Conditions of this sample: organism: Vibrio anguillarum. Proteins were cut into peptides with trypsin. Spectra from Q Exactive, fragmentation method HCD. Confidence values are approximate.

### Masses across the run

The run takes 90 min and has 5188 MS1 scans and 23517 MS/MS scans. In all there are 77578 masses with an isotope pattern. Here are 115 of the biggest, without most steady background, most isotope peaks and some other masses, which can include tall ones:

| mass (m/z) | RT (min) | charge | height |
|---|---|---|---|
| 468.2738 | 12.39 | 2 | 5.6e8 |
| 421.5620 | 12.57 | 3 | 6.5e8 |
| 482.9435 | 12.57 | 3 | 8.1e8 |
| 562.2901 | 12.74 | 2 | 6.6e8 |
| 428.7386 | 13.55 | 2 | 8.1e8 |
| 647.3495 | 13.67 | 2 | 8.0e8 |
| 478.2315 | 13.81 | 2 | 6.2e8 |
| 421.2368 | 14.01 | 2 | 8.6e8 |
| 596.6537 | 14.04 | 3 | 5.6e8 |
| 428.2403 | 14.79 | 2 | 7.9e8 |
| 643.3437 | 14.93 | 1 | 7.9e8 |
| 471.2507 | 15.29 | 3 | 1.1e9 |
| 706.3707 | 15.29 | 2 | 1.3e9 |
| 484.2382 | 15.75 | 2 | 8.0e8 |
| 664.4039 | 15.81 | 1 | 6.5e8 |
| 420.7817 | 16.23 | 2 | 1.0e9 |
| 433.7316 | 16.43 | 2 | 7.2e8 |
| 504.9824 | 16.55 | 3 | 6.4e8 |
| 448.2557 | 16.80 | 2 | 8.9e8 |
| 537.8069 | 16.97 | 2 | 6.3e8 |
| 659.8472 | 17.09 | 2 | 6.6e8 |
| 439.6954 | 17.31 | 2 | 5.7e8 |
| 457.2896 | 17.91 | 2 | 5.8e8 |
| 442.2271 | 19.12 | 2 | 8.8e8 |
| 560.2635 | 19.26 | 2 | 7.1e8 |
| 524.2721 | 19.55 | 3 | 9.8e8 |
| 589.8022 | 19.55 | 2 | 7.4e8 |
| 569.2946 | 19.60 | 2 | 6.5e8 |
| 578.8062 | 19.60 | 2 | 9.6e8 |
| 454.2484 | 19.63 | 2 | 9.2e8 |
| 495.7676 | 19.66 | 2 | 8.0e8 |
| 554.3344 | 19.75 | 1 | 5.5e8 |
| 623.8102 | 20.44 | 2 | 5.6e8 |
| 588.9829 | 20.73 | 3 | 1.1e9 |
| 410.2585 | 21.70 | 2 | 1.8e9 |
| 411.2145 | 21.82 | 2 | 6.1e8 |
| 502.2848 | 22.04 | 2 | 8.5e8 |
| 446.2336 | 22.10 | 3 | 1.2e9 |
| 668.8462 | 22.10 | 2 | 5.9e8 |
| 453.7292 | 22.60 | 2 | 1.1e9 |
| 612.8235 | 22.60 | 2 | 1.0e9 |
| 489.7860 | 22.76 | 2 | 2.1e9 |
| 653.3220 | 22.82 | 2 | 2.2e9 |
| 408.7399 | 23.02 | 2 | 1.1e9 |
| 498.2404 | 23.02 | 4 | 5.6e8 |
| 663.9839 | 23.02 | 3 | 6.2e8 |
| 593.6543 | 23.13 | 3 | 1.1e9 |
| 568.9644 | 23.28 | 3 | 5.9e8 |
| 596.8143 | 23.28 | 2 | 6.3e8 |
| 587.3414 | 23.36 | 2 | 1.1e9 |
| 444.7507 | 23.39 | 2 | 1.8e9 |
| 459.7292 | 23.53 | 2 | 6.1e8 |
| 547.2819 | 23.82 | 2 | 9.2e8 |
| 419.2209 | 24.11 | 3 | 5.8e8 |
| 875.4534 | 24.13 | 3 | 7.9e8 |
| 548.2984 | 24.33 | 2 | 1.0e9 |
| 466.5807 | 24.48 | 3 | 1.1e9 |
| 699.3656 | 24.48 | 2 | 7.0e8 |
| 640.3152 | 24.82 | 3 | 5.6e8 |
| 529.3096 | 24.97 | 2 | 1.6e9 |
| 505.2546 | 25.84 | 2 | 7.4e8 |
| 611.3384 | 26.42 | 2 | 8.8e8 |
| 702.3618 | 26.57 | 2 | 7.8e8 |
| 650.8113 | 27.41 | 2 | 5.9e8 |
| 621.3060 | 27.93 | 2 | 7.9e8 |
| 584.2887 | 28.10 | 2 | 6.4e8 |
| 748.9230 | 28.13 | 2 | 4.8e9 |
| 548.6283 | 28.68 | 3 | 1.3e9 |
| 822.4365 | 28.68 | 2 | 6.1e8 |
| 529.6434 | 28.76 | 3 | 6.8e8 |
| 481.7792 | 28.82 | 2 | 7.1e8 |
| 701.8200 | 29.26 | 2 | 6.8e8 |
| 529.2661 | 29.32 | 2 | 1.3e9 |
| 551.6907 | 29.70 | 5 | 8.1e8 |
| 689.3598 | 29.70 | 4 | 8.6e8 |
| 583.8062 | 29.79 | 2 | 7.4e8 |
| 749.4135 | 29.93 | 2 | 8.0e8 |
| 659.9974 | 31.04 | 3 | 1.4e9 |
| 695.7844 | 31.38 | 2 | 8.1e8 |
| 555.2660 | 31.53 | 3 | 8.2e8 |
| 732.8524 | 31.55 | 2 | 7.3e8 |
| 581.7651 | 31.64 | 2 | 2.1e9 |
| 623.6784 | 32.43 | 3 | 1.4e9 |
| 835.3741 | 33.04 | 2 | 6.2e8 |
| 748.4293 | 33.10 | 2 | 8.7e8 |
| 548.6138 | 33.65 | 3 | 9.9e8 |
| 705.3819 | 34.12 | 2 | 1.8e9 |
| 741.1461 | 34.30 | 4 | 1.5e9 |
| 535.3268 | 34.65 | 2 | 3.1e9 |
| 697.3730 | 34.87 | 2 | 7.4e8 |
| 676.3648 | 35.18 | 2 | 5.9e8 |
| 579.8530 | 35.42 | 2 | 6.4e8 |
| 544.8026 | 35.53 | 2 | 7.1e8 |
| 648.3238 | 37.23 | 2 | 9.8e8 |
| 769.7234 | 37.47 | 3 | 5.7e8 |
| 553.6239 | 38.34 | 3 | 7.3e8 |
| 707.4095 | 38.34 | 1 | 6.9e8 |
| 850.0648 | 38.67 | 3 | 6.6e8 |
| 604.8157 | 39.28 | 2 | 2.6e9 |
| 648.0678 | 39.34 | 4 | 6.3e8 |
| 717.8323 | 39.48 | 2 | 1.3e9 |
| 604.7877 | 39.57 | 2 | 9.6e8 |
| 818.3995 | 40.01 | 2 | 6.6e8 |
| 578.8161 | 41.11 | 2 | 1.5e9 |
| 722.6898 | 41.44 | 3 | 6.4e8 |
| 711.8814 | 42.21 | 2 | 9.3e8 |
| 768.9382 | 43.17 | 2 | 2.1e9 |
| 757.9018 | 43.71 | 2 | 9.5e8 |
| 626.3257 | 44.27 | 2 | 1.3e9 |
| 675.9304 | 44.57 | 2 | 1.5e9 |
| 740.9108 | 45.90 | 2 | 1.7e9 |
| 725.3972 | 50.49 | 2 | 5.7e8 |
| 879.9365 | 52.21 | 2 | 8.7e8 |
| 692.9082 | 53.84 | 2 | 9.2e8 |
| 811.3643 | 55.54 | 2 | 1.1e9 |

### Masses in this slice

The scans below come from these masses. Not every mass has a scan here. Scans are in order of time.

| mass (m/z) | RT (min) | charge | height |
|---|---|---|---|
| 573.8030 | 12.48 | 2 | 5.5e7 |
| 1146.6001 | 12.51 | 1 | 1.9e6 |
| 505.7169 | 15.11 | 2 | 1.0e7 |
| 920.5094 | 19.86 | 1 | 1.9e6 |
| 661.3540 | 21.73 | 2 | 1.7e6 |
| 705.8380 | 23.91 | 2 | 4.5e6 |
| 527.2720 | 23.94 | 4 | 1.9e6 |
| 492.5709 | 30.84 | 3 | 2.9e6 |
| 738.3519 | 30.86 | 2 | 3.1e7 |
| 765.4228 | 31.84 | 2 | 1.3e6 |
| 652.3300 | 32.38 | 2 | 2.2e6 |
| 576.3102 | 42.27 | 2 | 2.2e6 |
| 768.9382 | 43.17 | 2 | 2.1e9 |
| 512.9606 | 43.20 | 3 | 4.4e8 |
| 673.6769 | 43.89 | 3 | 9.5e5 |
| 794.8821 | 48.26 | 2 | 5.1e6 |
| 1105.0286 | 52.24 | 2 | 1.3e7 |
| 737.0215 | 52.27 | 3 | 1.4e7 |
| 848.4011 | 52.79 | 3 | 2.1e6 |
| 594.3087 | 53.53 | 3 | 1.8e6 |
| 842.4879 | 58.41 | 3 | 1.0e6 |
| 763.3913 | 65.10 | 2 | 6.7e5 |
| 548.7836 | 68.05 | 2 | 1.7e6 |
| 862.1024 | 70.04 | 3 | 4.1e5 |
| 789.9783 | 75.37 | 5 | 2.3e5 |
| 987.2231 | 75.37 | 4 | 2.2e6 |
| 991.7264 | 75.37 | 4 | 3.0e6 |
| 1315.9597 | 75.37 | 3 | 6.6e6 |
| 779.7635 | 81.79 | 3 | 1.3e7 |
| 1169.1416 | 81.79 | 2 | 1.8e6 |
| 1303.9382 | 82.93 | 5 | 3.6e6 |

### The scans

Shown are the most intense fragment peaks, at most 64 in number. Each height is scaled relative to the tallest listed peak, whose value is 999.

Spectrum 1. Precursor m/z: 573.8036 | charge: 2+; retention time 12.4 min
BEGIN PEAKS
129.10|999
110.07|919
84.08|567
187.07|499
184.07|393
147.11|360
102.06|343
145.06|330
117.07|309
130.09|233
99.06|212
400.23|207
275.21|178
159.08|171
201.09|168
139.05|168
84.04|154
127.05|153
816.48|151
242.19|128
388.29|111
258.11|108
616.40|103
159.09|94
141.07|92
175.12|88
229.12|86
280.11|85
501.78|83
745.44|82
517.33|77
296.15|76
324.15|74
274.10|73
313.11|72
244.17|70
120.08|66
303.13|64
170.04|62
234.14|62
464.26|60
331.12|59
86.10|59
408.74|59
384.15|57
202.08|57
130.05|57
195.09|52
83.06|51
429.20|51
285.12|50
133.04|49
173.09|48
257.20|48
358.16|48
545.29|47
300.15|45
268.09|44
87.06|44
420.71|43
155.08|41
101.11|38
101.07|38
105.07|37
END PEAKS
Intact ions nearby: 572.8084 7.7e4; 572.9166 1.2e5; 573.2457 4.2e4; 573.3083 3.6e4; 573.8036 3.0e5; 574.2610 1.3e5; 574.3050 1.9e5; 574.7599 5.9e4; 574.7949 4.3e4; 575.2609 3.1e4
First choice: GSGEAEVELKK - firm
Fragment matches: {"y(1)-H2O": 129.10, "K-NH3 immonium": 84.08, "b(3)-H2O": 184.07, "y(1)": 147.11, "E immonium": 102.06, "b(2)": 145.06, "a(2)": 117.07, "y(1)-NH3": 130.09, "y(7)-NH3++": 400.23, "y(2)": 275.21, "E-H2O immonium": 84.04, "b(2)-H2O": 127.05, "y(7)": 816.48, "y(3)": 388.29, "internal GEA": 258.11, "y(5)": 616.40, "y(9)++": 501.78, "y(6)": 745.44, "y(4)": 517.33, "internal SGE": 274.10, "b(4)-H2O": 313.11, "a(4)": 303.13, "y(8)-H2O++": 464.26, "b(4)": 331.12, "L/I immonium": 86.10, "y(7)++": 408.74, "b(5)-H2O": 384.15, "b(3)": 202.08, "internal EAEV": 429.20, "y(2)-H2O": 257.20, "internal EVE": 358.16, "y(10)++": 545.29, "internal AEV": 300.15, "K immonium": 101.11}

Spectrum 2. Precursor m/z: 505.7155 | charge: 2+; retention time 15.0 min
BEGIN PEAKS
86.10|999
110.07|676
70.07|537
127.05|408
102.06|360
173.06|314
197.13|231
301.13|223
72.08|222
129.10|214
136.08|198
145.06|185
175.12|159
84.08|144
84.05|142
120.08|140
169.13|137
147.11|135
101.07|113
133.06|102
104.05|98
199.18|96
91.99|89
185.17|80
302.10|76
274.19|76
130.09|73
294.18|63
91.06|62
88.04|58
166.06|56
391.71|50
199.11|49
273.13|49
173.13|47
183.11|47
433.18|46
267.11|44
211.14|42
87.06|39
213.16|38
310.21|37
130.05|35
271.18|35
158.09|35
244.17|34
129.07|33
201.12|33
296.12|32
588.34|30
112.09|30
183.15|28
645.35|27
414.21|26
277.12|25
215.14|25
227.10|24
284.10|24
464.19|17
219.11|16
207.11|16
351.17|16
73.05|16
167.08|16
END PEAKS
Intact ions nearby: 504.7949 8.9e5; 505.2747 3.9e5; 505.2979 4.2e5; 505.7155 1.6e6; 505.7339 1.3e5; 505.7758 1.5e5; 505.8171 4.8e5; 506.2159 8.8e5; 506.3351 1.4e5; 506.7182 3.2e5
First choice: not identified

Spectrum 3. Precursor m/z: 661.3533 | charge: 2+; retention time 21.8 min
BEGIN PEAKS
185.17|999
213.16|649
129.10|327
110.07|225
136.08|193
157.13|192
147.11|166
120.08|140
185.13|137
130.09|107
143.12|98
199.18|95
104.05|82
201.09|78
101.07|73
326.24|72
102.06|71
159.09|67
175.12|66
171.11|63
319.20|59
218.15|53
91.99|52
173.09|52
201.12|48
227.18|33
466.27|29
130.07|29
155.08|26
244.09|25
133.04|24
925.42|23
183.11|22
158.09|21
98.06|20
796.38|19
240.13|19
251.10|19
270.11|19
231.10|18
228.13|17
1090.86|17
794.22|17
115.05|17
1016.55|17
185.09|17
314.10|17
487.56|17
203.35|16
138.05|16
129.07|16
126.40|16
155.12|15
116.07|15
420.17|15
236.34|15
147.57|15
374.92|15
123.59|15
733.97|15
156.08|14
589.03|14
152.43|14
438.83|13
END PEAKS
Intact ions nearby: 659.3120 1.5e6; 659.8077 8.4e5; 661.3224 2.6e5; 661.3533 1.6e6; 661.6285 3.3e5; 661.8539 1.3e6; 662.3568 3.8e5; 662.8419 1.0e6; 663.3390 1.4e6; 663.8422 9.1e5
First choice: VILAESDQFTAK - firm
Fragment matches: {"a(2)": 185.17, "b(2)": 213.16, "y(1)-H2O": 129.10, "internal LA-CO": 157.13, "y(1)": 147.11, "F immonium": 120.08, "internal LA": 185.13, "y(1)-NH3": 130.09, "internal IL-CO": 199.18, "internal AE": 201.09, "Q immonium": 101.07, "b(3)": 326.24, "E immonium": 102.06, "y(3)": 319.20, "y(2)": 218.15, "internal TA": 173.09, "y(2)-NH3": 201.12, "internal IL": 227.18, "y(4)": 466.27, "internal TA-H2O": 155.08, "internal DQ": 244.09, "y(8)": 925.42, "y(7)": 796.38}

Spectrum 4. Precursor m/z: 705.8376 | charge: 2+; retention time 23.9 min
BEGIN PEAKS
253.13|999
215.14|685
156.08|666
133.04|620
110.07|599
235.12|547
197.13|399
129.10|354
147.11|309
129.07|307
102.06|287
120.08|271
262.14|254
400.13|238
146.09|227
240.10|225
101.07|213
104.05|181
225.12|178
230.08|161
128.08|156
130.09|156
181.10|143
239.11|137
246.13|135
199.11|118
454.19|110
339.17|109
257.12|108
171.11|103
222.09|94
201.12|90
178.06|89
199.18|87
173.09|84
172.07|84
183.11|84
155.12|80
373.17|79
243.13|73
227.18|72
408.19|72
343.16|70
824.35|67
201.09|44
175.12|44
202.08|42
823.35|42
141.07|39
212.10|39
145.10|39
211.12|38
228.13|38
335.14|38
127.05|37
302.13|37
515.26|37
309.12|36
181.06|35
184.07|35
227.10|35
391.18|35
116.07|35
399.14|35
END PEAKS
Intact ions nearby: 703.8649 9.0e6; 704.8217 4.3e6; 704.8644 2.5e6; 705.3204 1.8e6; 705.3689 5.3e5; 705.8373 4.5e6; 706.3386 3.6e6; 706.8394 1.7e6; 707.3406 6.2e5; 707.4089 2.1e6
First choice: none found

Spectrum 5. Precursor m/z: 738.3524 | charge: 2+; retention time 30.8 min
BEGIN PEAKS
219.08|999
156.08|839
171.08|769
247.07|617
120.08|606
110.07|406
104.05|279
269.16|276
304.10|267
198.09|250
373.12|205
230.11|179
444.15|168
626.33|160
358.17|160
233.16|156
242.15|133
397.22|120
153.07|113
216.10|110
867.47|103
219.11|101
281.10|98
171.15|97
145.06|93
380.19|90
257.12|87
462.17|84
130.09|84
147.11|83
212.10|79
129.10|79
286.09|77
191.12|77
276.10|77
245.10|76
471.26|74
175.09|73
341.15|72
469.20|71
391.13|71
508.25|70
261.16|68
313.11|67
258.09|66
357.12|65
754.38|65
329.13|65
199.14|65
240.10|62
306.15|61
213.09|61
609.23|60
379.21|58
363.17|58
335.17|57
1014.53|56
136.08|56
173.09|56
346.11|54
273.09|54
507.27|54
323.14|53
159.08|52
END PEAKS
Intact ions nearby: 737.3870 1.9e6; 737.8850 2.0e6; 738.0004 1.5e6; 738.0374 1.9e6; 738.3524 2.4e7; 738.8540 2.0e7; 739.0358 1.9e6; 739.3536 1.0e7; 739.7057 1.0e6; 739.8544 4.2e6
First choice: DMGSAFIQTQQLH - firm
Fragment matches: {"a(2)": 219.08, "y(1)": 156.08, "b(2)": 247.07, "F immonium": 120.08, "H immonium": 110.07, "M immonium": 104.05, "y(2)": 269.16, "b(3)": 304.10, "internal GSA-H2O": 198.09, "b(4)-H2O": 373.12, "internal QT": 230.11, "b(5)-H2O": 444.15, "y(5)": 626.33, "internal QTQ": 358.17, "internal FI-CO": 233.16, "internal IQ": 242.15, "y(3)": 397.22, "internal GSA": 216.10, "y(7)": 867.47, "internal AF": 219.11, "internal GS": 145.06, "y(3)-NH3": 380.19, "internal QQ": 257.12, "b(5)": 462.17, "internal QT-H2O": 212.10, "b(3)-H2O": 286.09, "internal AF-CO": 191.12, "a(3)": 276.10, "internal IQTQ": 471.26, "b(4)": 391.13, "y(4)-NH3": 508.25, "internal FI": 261.16, "y(6)": 754.38, "internal SAF": 306.15, "b(6)": 609.23, "y(3)-H2O": 379.21, "internal GSAF": 363.17, "y(8)": 1014.53, "y(4)-H2O": 507.27, "internal SA": 159.08}

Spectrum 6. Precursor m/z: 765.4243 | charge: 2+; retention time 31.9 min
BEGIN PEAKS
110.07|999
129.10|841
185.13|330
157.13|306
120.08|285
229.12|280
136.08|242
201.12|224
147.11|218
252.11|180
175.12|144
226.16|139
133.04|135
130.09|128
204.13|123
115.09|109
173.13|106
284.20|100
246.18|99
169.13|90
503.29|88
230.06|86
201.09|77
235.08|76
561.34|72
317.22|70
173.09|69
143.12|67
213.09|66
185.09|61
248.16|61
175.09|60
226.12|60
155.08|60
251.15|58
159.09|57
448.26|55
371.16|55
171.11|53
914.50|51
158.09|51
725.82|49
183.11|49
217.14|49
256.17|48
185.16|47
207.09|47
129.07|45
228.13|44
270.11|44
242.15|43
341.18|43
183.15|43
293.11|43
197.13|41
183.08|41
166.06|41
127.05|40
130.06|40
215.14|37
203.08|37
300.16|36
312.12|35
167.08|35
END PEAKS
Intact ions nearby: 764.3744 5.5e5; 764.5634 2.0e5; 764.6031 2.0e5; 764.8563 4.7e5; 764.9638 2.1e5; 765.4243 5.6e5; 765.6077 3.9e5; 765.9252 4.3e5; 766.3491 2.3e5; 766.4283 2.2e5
First choice: AIVEGNSNAILMLGK - firm
Fragment matches: {"y(1)-H2O": 129.10, "b(2)": 185.13, "a(2)": 157.13, "y(1)": 147.11, "y(1)-NH3": 130.09, "y(2)": 204.13, "b(3)": 284.20, "y(5)": 561.34, "y(3)": 317.22, "y(4)": 448.26}

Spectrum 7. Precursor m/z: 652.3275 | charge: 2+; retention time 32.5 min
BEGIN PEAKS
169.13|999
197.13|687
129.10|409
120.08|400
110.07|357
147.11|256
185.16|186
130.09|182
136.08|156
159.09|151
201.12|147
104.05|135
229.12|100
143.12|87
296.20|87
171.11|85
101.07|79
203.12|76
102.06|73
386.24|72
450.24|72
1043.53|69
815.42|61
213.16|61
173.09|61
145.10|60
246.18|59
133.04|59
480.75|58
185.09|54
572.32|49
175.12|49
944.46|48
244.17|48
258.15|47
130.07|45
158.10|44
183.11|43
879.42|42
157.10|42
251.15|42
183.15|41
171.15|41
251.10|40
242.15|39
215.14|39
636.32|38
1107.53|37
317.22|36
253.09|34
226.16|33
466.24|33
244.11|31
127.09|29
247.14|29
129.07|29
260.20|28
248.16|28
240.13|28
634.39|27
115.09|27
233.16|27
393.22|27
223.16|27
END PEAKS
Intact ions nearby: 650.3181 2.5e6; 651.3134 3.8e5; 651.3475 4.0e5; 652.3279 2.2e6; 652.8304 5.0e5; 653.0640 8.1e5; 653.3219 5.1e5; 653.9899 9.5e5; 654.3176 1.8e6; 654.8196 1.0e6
First choice: PVVEGWWGM[+15.9949]VK - firm
Fragment matches: {"a(2)": 169.13, "b(2)": 197.13, "y(1)-H2O": 129.10, "y(1)": 147.11, "y(1)-NH3": 130.09, "W immonium": 159.09, "internal VE-CO": 201.12, "M immonium": 104.05, "internal VE": 229.12, "b(3)": 296.20, "E immonium": 102.06, "y(4)-CH4SO": 386.24, "y(4)": 450.24, "y(9)-CH4SO": 1043.53, "y(7)-CH4SO": 815.42, "y(2)": 246.18, "y(5)-CH4SO": 572.32, "y(8)-CH4SO": 944.46, "y(7)": 879.42, "y(5)": 636.32, "y(9)": 1107.53, "internal GW": 244.11, "y(3)": 393.22}

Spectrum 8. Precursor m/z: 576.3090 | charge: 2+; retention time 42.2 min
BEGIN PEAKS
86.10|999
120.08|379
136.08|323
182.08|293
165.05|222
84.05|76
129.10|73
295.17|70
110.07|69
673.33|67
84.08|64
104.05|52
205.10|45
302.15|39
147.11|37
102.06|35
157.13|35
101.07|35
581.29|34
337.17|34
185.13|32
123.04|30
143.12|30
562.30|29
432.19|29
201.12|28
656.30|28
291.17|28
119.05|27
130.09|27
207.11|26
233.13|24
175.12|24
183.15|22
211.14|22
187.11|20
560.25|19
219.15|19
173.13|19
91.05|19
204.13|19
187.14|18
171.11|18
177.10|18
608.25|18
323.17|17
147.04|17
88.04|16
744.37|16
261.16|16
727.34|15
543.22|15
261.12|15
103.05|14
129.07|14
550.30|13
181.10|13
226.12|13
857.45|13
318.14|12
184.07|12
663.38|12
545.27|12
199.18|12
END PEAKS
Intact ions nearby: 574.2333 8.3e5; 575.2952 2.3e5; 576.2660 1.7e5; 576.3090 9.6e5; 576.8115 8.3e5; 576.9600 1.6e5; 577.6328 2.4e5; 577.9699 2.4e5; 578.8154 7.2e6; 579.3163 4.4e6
First choice: LPYGNQLALY - firm
Fragment matches: {"L/I immonium": 86.10, "Y immonium": 136.08, "y(1)": 182.08, "Q-NH3 immonium": 84.05, "y(2)": 295.17, "b(6)": 673.33, "internal LA-CO": 157.13, "Q immonium": 101.07, "internal LA": 185.13, "internal PYGN": 432.19, "b(6)-NH3": 656.30, "internal PY-CO": 233.13, "a(2)": 183.15, "b(2)": 211.14, "internal PYGNQ": 560.25, "internal PY": 261.12, "b(8)": 857.45, "internal PYG": 318.14, "b(5)": 545.27}

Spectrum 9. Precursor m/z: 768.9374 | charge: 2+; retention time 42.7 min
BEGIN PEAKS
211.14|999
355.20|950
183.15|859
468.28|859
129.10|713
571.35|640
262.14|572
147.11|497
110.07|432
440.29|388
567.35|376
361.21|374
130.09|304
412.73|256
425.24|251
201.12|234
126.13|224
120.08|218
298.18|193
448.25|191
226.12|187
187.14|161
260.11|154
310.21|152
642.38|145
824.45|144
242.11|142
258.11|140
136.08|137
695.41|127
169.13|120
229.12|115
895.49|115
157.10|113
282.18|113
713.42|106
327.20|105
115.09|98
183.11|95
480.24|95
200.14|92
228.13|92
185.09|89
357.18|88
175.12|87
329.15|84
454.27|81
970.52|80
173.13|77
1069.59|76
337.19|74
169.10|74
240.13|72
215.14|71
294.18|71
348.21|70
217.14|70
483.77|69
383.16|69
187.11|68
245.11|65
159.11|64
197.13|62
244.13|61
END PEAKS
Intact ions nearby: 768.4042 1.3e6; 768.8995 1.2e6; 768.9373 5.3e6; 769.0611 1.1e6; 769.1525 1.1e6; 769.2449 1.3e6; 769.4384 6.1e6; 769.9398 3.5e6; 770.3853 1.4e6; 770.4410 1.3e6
First choice: QLDEPKLERRPR - good
Fragment matches: {"y(4)-NH3": 567.35, "b(7)++": 412.73, "b(7)": 824.45, "y(5)-H2O": 695.41, "y(5)": 713.42, "b(3)": 357.18, "y(1)": 175.12}

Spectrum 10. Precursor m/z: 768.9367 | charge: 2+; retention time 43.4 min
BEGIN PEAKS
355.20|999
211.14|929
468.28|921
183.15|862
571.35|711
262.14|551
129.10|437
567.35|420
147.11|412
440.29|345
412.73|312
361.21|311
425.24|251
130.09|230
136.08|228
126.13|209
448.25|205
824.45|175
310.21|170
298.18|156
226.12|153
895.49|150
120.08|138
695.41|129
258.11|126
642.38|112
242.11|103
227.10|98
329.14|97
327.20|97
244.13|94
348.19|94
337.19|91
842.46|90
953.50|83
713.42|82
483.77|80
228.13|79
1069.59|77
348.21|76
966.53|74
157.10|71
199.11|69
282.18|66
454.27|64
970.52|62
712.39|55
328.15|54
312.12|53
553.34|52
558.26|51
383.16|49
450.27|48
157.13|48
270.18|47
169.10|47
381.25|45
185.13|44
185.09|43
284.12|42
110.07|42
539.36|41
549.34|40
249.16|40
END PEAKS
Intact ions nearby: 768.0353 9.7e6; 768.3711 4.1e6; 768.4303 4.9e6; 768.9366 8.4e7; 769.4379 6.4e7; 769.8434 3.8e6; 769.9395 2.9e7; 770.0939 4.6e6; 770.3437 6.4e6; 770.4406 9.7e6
The same precursor as scan 9. Shared peaks include that scan's b(7), b(7)++ and y(5).
First choice: QLDEPKLERRPR - tentative
Fragment matches: {"y(4)-NH3": 567.35, "b(7)++": 412.73, "b(7)": 824.45, "y(5)-H2O": 695.41, "b(8)": 953.50, "y(5)": 713.42}

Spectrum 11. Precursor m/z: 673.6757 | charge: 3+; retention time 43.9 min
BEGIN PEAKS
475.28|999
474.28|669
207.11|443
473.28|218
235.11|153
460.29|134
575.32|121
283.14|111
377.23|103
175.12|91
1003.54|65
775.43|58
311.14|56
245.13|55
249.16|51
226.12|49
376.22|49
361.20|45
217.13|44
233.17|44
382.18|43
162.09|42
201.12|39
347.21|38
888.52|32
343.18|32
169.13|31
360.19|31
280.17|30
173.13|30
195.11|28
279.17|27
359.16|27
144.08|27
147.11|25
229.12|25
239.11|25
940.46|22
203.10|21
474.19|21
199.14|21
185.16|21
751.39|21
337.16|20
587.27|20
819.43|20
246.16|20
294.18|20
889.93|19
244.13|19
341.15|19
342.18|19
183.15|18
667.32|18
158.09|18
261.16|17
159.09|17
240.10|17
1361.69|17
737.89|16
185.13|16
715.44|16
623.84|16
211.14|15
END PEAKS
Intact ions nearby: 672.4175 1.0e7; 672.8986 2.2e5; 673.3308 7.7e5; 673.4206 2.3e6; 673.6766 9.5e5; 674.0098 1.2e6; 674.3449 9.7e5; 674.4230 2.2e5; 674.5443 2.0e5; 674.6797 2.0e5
First choice: SFFYIDDKDLTVDITAR - firm
Fragment matches: {"a(2)": 207.11, "b(2)": 235.11, "y(4)": 460.29, "y(5)": 575.32, "y(1)": 175.12, "y(9)": 1003.54, "y(7)": 775.43, "b(3)": 382.18, "y(3)": 347.21, "y(8)": 888.52, "internal DDK": 359.16, "internal DDKD": 474.19, "y(14)++": 819.43, "y(2)": 246.16, "y(1)-NH3": 158.09, "y(12)": 1361.69, "y(13)++": 737.89, "y(11)++": 623.84}

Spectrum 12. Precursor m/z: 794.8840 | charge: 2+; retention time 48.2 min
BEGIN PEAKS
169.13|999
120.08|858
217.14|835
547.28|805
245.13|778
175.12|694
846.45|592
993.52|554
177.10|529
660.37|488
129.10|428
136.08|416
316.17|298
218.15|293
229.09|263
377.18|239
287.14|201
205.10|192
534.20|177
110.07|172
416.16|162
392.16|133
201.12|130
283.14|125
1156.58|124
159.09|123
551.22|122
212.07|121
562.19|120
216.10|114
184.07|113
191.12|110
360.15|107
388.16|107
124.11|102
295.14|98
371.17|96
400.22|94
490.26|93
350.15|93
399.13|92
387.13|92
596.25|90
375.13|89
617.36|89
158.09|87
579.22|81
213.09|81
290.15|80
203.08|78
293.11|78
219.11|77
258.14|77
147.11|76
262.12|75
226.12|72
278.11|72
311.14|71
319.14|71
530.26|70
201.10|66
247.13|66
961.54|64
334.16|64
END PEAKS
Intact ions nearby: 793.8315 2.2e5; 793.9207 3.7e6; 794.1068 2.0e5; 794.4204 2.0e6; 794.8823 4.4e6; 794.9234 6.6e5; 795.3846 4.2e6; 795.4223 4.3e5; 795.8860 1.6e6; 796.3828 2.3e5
First choice: GFNNYFWIGLSDR - firm
Fragment matches: {"F immonium": 120.08, "y(5)": 547.28, "y(1)": 175.12, "y(7)": 846.45, "y(8)": 993.52, "a(2)": 177.10, "y(6)": 660.37, "Y immonium": 136.08, "internal NN": 229.09, "y(3)": 377.18, "b(2)": 205.10, "b(4)-NH3": 416.16, "internal NNY": 392.16, "internal LS": 201.12, "internal YF-CO": 283.14, "y(9)": 1156.58, "W immonium": 159.09, "y(3)-NH3": 360.15, "y(4)": 490.26, "b(5)": 596.25, "y(1)-NH3": 158.09, "b(5)-NH3": 579.22, "y(2)": 290.15, "internal GLS": 258.14, "internal FN": 262.12, "internal NY": 278.11, "internal YF": 311.14, "b(3)": 319.14, "y(5)-NH3": 530.26, "internal NN-CO": 201.10, "internal FW": 334.16}

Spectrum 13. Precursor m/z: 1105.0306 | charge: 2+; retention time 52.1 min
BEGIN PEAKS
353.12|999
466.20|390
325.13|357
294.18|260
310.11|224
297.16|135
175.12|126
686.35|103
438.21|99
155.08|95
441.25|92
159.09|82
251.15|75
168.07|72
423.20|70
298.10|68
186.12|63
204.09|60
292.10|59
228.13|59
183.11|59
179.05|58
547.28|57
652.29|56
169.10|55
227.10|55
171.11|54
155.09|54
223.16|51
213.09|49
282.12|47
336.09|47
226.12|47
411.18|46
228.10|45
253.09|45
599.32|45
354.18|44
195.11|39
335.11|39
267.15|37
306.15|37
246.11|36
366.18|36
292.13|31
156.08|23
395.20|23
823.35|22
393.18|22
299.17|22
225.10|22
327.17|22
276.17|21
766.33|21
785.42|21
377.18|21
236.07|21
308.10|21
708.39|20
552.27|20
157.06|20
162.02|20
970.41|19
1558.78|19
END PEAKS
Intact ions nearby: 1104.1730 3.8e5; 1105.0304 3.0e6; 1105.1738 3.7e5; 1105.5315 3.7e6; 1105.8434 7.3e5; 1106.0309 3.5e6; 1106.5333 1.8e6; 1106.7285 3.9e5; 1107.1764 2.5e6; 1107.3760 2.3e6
First choice: [+43.0058]-GDHLWNGFTGPAQVSSAFFK - good
Fragment matches: {"b(3)": 353.12, "b(4)": 466.20, "a(3)": 325.13, "y(2)": 294.18, "internal PAQ": 297.16, "y(6)": 686.35, "a(4)": 438.21, "internal GP": 155.08, "y(3)": 441.25, "W immonium": 159.09, "internal HL": 251.15, "internal QV": 228.13, "b(5)": 652.29, "internal PA": 169.10, "internal HL-CO": 223.16, "internal GPA": 226.12, "internal SSA-H2O": 228.10, "internal DH": 253.09, "y(5)": 599.32, "internal GPAQ": 354.18, "b(3)-H2O": 335.11, "internal GFT": 306.15, "internal SSA": 246.11, "internal DHL": 366.18, "b(7)": 823.35, "internal SSAF": 393.18, "internal AQV": 299.17, "internal DH-CO": 225.10, "internal TGPA": 327.17, "y(2)-H2O": 276.17, "b(6)": 766.33, "y(7)": 785.42, "b(8)": 970.41}

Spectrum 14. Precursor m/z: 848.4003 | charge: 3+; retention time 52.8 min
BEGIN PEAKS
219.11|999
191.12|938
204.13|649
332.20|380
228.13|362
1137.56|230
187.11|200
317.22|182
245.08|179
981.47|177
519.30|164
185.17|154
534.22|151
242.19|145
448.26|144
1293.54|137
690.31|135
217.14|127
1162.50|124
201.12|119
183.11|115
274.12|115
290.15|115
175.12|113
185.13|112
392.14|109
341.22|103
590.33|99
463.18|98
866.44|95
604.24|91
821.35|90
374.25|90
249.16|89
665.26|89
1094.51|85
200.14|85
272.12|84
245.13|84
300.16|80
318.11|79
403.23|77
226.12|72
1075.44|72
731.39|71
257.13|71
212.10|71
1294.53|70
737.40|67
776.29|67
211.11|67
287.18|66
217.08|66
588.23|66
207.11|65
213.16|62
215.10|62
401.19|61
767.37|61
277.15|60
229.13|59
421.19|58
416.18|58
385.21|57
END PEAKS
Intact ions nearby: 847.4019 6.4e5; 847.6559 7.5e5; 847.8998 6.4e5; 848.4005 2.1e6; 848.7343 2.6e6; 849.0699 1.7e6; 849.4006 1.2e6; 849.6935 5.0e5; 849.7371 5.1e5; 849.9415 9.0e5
First choice: AFLADGDKDGDGMIGVDEFAAMIKG - firm
Fragment matches: {"b(2)": 219.11, "a(2)": 191.12, "y(2)": 204.13, "b(3)": 332.20, "y(11)": 1137.56, "y(2)-NH3": 187.11, "y(3)": 317.22, "internal DE": 245.08, "y(9)": 981.47, "y(5)": 519.30, "internal IK": 242.19, "y(4)": 448.26, "b(13)": 1293.54, "b(7)": 690.31, "internal MI-CO": 217.14, "b(12)": 1162.50, "internal AAM": 274.12, "internal FAA": 290.15, "internal LA": 185.13, "internal DEF": 392.14, "y(6)": 590.33, "internal DEFA": 463.18, "y(8)": 866.44, "internal GVD": 272.12, "internal MI": 245.13, "internal LAD": 300.16, "b(4)": 403.23, "y(7)": 737.40, "internal DE-CO": 217.08, "internal VD": 215.10, "internal FAAM": 421.19, "internal DGDK": 416.18, "internal IGVD": 385.21}

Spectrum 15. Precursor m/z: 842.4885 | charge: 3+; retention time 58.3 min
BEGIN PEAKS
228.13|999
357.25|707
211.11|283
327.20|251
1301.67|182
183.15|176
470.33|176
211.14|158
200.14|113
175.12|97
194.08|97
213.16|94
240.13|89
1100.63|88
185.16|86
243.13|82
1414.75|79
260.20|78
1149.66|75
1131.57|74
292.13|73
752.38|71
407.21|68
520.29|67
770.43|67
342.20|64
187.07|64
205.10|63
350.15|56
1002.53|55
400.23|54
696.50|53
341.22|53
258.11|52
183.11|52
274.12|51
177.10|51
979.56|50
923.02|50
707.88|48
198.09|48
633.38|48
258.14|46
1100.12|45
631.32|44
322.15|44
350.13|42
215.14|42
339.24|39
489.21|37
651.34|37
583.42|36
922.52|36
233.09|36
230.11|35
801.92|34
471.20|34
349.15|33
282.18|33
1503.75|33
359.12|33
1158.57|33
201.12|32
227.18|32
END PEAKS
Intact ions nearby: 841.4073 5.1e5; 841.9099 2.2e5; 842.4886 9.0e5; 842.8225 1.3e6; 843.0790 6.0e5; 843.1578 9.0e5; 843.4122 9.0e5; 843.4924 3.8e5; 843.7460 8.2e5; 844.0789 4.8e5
First choice: VQVLELPYRGDDITMVLILPLK - good
Fragment matches: {"b(2)": 228.13, "y(3)": 357.25, "b(2)-NH3": 211.11, "b(3)": 327.20, "internal LP-CO": 183.15, "y(4)": 470.33, "internal LP": 211.14, "a(2)": 200.14, "internal VL": 213.16, "y(19)++ isotope": 1100.63, "internal VL-CO": 185.16, "internal LE": 243.13, "y(2)": 260.20, "y(20)++": 1149.66, "internal VLE": 342.20, "y(6)": 696.50, "internal QVL": 341.22, "y(16)++ isotope": 923.02, "y(19)++": 1100.12, "internal IT": 215.14, "y(3)-H2O": 339.24, "y(5)": 583.42, "y(16)++": 922.52, "internal TM": 233.09, "internal LI": 227.18}

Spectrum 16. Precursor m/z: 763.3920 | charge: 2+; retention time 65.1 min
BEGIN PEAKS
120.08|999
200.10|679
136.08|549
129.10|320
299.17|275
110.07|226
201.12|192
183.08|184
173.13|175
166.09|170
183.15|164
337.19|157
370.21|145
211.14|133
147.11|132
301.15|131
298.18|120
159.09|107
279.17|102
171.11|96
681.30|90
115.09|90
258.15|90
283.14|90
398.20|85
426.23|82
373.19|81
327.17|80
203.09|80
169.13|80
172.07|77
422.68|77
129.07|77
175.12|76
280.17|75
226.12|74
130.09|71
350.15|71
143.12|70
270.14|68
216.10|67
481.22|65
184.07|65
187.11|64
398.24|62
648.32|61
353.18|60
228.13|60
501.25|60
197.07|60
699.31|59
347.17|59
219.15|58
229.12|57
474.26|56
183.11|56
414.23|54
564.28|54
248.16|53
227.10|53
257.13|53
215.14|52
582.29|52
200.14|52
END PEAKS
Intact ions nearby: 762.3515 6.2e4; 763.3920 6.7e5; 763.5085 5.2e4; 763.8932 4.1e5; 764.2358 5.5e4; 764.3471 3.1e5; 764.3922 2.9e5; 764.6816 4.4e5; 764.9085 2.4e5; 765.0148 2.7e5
First choice: AQVAMFPLSGASSLF - firm
Fragment matches: {"F immonium": 120.08, "b(2)": 200.10, "b(3)": 299.17, "b(2)-NH3": 183.08, "y(1)": 166.09, "b(4)": 370.21, "internal PLS": 298.18, "y(2)": 279.17, "internal LSG": 258.15, "internal PLSGA": 426.23, "internal PLS-H2O": 280.17, "internal AMF": 350.15, "internal SGA": 216.10, "b(6)": 648.32, "b(4)-NH3": 353.18, "b(5)": 501.25}

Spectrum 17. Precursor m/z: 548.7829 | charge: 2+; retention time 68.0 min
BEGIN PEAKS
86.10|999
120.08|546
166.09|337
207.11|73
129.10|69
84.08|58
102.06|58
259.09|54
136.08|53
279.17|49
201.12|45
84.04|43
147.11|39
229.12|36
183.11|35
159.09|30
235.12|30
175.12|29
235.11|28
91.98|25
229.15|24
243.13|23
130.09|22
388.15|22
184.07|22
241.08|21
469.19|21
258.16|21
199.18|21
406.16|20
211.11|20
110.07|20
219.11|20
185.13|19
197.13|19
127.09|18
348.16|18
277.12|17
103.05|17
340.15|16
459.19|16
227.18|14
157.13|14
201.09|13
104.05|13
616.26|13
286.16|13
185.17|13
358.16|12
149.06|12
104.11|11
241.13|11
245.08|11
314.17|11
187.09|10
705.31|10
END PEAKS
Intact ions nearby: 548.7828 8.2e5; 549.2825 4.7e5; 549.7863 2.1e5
First choice: EVEEFALLF - firm
Fragment matches: {"L/I immonium": 86.10, "F immonium": 120.08, "y(1)": 166.09, "a(1)": 102.06, "internal EE": 259.09, "y(2)": 279.17, "a(2)": 201.12, "E-H2O immonium": 84.04, "b(2)": 229.12, "internal EEF-H2O": 388.15, "internal EE-H2O": 241.08, "b(4)-H2O": 469.19, "internal LL-CO": 199.18, "internal EEF": 406.16, "b(2)-H2O": 211.11, "internal FA": 219.11, "internal AL": 185.13, "internal EFA": 348.16, "internal EF": 277.12, "b(3)-H2O": 340.15, "internal LL": 227.18, "internal AL-CO": 157.13, "b(5)-H2O": 616.26, "b(3)": 358.16, "b(6)": 705.31}

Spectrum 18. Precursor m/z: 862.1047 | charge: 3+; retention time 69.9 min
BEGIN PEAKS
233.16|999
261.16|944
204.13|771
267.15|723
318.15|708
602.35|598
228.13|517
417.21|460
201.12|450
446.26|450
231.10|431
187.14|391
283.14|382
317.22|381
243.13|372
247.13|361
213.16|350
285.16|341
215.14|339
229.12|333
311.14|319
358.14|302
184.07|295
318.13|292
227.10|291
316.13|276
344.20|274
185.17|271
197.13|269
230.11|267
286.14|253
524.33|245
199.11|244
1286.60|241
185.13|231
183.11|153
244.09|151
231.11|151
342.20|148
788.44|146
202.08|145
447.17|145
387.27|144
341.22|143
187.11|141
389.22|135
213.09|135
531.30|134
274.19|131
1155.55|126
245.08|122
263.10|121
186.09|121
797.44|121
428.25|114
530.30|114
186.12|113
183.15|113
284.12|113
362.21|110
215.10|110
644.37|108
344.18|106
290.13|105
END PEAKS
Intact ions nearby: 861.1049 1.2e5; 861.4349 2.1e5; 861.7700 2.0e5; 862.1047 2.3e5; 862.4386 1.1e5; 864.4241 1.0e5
First choice: IFVQGVMWNINSYDQWGVELGK with an M+1 precursor - fair
Fragment matches: {"a(2)": 233.16, "b(2)": 261.16, "y(2)": 204.13, "y(6)": 602.35, "y(4)": 446.26, "y(3)": 317.22, "internal VQG": 285.16, "internal GVE": 286.14, "internal VEL": 342.20, "y(7)": 788.44, "y(2)-NH3": 187.11, "y(4)-H2O": 428.25, "y(2)-H2O": 186.12, "b(6)": 644.37}

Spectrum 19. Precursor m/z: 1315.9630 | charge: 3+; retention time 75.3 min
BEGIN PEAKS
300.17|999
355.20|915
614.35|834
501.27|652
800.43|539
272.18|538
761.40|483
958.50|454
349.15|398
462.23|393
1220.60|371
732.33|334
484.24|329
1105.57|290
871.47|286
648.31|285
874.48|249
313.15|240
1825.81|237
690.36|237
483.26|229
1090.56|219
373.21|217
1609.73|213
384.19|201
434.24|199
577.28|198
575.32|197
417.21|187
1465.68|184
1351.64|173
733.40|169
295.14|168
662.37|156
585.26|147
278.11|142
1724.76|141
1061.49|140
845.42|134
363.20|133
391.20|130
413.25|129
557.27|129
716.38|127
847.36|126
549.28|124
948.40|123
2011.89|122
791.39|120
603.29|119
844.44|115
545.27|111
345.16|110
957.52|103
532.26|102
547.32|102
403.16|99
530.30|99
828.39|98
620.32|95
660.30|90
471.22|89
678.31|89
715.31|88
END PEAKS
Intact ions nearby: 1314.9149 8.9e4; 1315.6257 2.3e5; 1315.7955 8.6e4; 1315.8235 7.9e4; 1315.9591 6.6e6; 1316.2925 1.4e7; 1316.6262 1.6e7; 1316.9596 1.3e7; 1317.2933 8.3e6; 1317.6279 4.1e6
First choice: IWLGGYALTDPSQASNFLWTDGSNMDFSAWIQEPK - good
Fragment matches: {"b(2)": 300.17, "y(3)-H2O": 355.20, "y(5)": 614.35, "y(4)": 501.27, "y(6)": 800.43, "a(2)": 272.18, "b(7)": 761.40, "y(8)": 958.50, "internal SNF": 349.15, "internal SNFL": 462.23, "y(10)": 1220.60, "y(4)-NH3": 484.24, "y(9)": 1105.57, "y(7)": 871.47, "b(8)": 874.48, "internal PSQ": 313.15, "y(16)": 1825.81, "b(6)": 690.36, "y(4)-H2O": 483.26, "b(10)": 1090.56, "y(3)": 373.21, "y(14)": 1609.73, "internal PSQA": 384.19, "y(12)": 1465.68, "y(11)": 1351.64, "a(7)": 733.40, "internal PSQ-H2O": 295.14, "a(6)": 662.37, "internal PSQASN": 585.26, "internal GGY": 278.11, "y(15)": 1724.76, "internal LGGY": 391.20, "b(3)": 413.25, "internal WIQE": 557.27, "y(17)": 2011.89, "internal SAW": 345.16, "b(9)-H2O": 957.52, "internal WTD": 403.16, "internal PSQAS": 471.22}

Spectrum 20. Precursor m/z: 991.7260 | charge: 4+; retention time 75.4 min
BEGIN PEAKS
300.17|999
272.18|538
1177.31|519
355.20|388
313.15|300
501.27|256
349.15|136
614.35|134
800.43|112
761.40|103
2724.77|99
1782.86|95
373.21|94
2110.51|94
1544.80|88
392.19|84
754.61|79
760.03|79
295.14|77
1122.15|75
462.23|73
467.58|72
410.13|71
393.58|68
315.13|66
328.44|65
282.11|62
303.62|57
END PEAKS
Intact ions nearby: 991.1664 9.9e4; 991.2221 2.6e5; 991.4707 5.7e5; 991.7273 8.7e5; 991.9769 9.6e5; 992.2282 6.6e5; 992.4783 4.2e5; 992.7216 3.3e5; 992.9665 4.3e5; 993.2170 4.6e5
First choice: IWLGGYALTDPSQASNFLWTDGSNM[+15.9949]DFSAWIQEPK with an M+2 precursor - tentative
Fragment matches: {"b(2)": 300.17, "a(2)": 272.18, "y(3)-H2O": 355.20, "internal PSQ": 313.15, "y(4)": 501.27, "internal SNF": 349.15, "y(5)": 614.35, "y(6)": 800.43, "b(7)": 761.40, "y(3)": 373.21, "internal PSQ-H2O": 295.14, "internal SNFL": 462.23}

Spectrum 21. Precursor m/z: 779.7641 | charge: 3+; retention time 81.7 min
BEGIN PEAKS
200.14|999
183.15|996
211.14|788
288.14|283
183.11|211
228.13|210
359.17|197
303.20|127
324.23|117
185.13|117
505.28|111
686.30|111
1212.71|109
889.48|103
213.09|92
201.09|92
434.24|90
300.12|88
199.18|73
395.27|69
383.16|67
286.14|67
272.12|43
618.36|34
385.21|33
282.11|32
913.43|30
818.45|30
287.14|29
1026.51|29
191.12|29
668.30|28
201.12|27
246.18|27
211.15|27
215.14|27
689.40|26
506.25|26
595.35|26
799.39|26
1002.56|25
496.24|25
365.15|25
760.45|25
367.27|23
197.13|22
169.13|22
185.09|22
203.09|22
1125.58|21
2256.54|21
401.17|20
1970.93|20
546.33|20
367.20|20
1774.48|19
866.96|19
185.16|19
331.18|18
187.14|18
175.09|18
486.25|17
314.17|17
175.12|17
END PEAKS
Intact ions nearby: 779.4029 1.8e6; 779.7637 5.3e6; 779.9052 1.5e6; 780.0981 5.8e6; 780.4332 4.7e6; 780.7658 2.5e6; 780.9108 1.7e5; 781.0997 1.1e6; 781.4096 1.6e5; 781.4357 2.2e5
First choice: NLPDSTLGDLVPLIAEALAMGVK - firm
Fragment matches: {"a(2)": 200.14, "internal MGV": 288.14, "b(2)": 228.13, "internal AMGV": 359.17, "y(3)": 303.20, "internal PLI": 324.23, "y(5)": 505.28, "y(12)": 1212.71, "y(9)": 889.48, "y(4)": 434.24, "internal PDS": 300.12, "internal PLIA": 395.27, "internal LGD": 286.14, "internal AEA": 272.12, "y(6)": 618.36, "internal GDLV": 385.21, "internal PDS-H2O": 282.11, "b(9)": 913.43, "y(8)": 818.45, "b(10)": 1026.51, "y(2)": 246.18, "y(7)": 689.40, "internal PLIAEA": 595.35, "y(10)": 1002.56, "b(11)": 1125.58, "internal PDST": 401.17, "internal IAE": 314.17}

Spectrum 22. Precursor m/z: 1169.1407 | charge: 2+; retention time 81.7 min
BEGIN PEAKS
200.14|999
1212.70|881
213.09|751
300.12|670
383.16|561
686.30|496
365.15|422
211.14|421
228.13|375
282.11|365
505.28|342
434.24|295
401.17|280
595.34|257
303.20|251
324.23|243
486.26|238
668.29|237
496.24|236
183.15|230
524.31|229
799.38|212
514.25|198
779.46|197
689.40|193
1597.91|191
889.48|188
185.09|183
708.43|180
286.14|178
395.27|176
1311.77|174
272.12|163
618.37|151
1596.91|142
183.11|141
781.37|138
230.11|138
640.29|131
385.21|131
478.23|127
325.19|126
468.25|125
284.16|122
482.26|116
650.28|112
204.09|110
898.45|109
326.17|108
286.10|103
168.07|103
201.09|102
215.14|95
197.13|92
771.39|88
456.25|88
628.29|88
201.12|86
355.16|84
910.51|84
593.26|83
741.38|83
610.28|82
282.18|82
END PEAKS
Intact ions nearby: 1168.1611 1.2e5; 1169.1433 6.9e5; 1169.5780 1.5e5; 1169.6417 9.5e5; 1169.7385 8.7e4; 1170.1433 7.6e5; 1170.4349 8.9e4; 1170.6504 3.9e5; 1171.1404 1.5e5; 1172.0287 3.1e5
The same neutral mass as scan 21, at another charge and at about the same time. The peaks in common include scan 21's b(2), y(3), y(4), y(5), y(6), y(7), y(9) and y(12).
First choice: NLPDSTLGDLVPLIAEALAMGVK - firm
Fragment matches: {"a(2)": 200.14, "y(12)": 1212.70, "internal PDS": 300.12, "b(2)": 228.13, "internal PDS-H2O": 282.11, "y(5)": 505.28, "y(4)": 434.24, "internal PDST": 401.17, "internal PLIAEA": 595.34, "y(3)": 303.20, "internal PLI": 324.23, "internal PLIAE": 524.31, "internal PDSTL": 514.25, "y(7)": 689.40, "y(16) isotope": 1597.91, "y(9)": 889.48, "internal LGD": 286.14, "internal PLIA": 395.27, "y(13)": 1311.77, "internal AEA": 272.12, "y(6)": 618.37, "y(16)": 1596.91, "b(8)-NH3": 781.37, "internal GDLV": 385.21, "b(3)": 325.19, "internal LPD": 326.17, "b(6)": 628.29, "b(7)": 741.38, "b(6)-H2O": 610.28}

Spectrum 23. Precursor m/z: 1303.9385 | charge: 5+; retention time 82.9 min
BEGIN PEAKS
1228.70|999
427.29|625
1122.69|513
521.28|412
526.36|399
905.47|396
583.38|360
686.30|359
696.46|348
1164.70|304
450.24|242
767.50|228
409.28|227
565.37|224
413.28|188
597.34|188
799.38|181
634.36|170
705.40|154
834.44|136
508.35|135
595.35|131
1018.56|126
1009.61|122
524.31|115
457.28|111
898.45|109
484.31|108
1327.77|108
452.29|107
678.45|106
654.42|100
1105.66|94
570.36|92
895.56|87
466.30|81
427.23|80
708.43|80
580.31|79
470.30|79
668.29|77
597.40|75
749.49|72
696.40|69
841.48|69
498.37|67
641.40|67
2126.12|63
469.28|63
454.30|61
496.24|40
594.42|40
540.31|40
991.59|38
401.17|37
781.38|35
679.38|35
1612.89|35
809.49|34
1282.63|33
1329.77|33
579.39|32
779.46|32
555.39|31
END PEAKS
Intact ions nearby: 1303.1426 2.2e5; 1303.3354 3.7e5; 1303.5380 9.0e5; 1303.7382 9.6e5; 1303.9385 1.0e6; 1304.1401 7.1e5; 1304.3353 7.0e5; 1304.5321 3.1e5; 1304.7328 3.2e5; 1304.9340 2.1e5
First choice: not identified

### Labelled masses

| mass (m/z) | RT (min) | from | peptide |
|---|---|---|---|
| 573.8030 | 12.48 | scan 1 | GSGEAEVELKK |
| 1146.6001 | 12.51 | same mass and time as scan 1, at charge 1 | GSGEAEVELKK |
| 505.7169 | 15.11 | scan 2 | not assigned |
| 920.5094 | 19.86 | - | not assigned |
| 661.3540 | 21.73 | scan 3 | VILAESDQFTAK |
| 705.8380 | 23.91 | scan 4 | not assigned |
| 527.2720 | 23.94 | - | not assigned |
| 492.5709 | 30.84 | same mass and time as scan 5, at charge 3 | DMGSAFIQTQQLH |
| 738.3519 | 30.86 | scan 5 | DMGSAFIQTQQLH |
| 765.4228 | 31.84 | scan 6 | AIVEGNSNAILMLGK |
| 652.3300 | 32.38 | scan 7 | PVVEGWWGM[+15.9949]VK |
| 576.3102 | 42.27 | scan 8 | LPYGNQLALY |
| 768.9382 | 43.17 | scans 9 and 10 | QLDEPKLERRPR |
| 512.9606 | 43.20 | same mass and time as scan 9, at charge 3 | QLDEPKLERRPR |
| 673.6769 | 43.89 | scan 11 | SFFYIDDKDLTVDITAR |
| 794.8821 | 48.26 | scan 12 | GFNNYFWIGLSDR |
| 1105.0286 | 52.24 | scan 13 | [+43.0058]-GDHLWNGFTGPAQVSSAFFK |
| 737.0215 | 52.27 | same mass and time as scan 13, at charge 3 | [+43.0058]-GDHLWNGFTGPAQVSSAFFK |
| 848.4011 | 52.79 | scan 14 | AFLADGDKDGDGMIGVDEFAAMIKG |
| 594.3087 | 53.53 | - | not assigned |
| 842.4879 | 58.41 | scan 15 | VQVLELPYRGDDITMVLILPLK |
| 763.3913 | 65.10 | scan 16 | AQVAMFPLSGASSLF |
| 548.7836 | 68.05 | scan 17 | EVEEFALLF |
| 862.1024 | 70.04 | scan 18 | IFVQGVMWNINSYDQWGVELGK with an M+1 precursor (uncertain) |
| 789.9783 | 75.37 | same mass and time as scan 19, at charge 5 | IWLGGYALTDPSQASNFLWTDGSNMDFSAWIQEPK |
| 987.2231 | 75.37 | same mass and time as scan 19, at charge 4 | IWLGGYALTDPSQASNFLWTDGSNMDFSAWIQEPK |
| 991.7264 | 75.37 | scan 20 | IWLGGYALTDPSQASNFLWTDGSNM[+15.9949]DFSAWIQEPK with an M+2 precursor (uncertain) |
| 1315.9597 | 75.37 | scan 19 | IWLGGYALTDPSQASNFLWTDGSNMDFSAWIQEPK |
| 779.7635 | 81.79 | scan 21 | NLPDSTLGDLVPLIAEALAMGVK |
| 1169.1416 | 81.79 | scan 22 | NLPDSTLGDLVPLIAEALAMGVK |
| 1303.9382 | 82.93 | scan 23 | not assigned |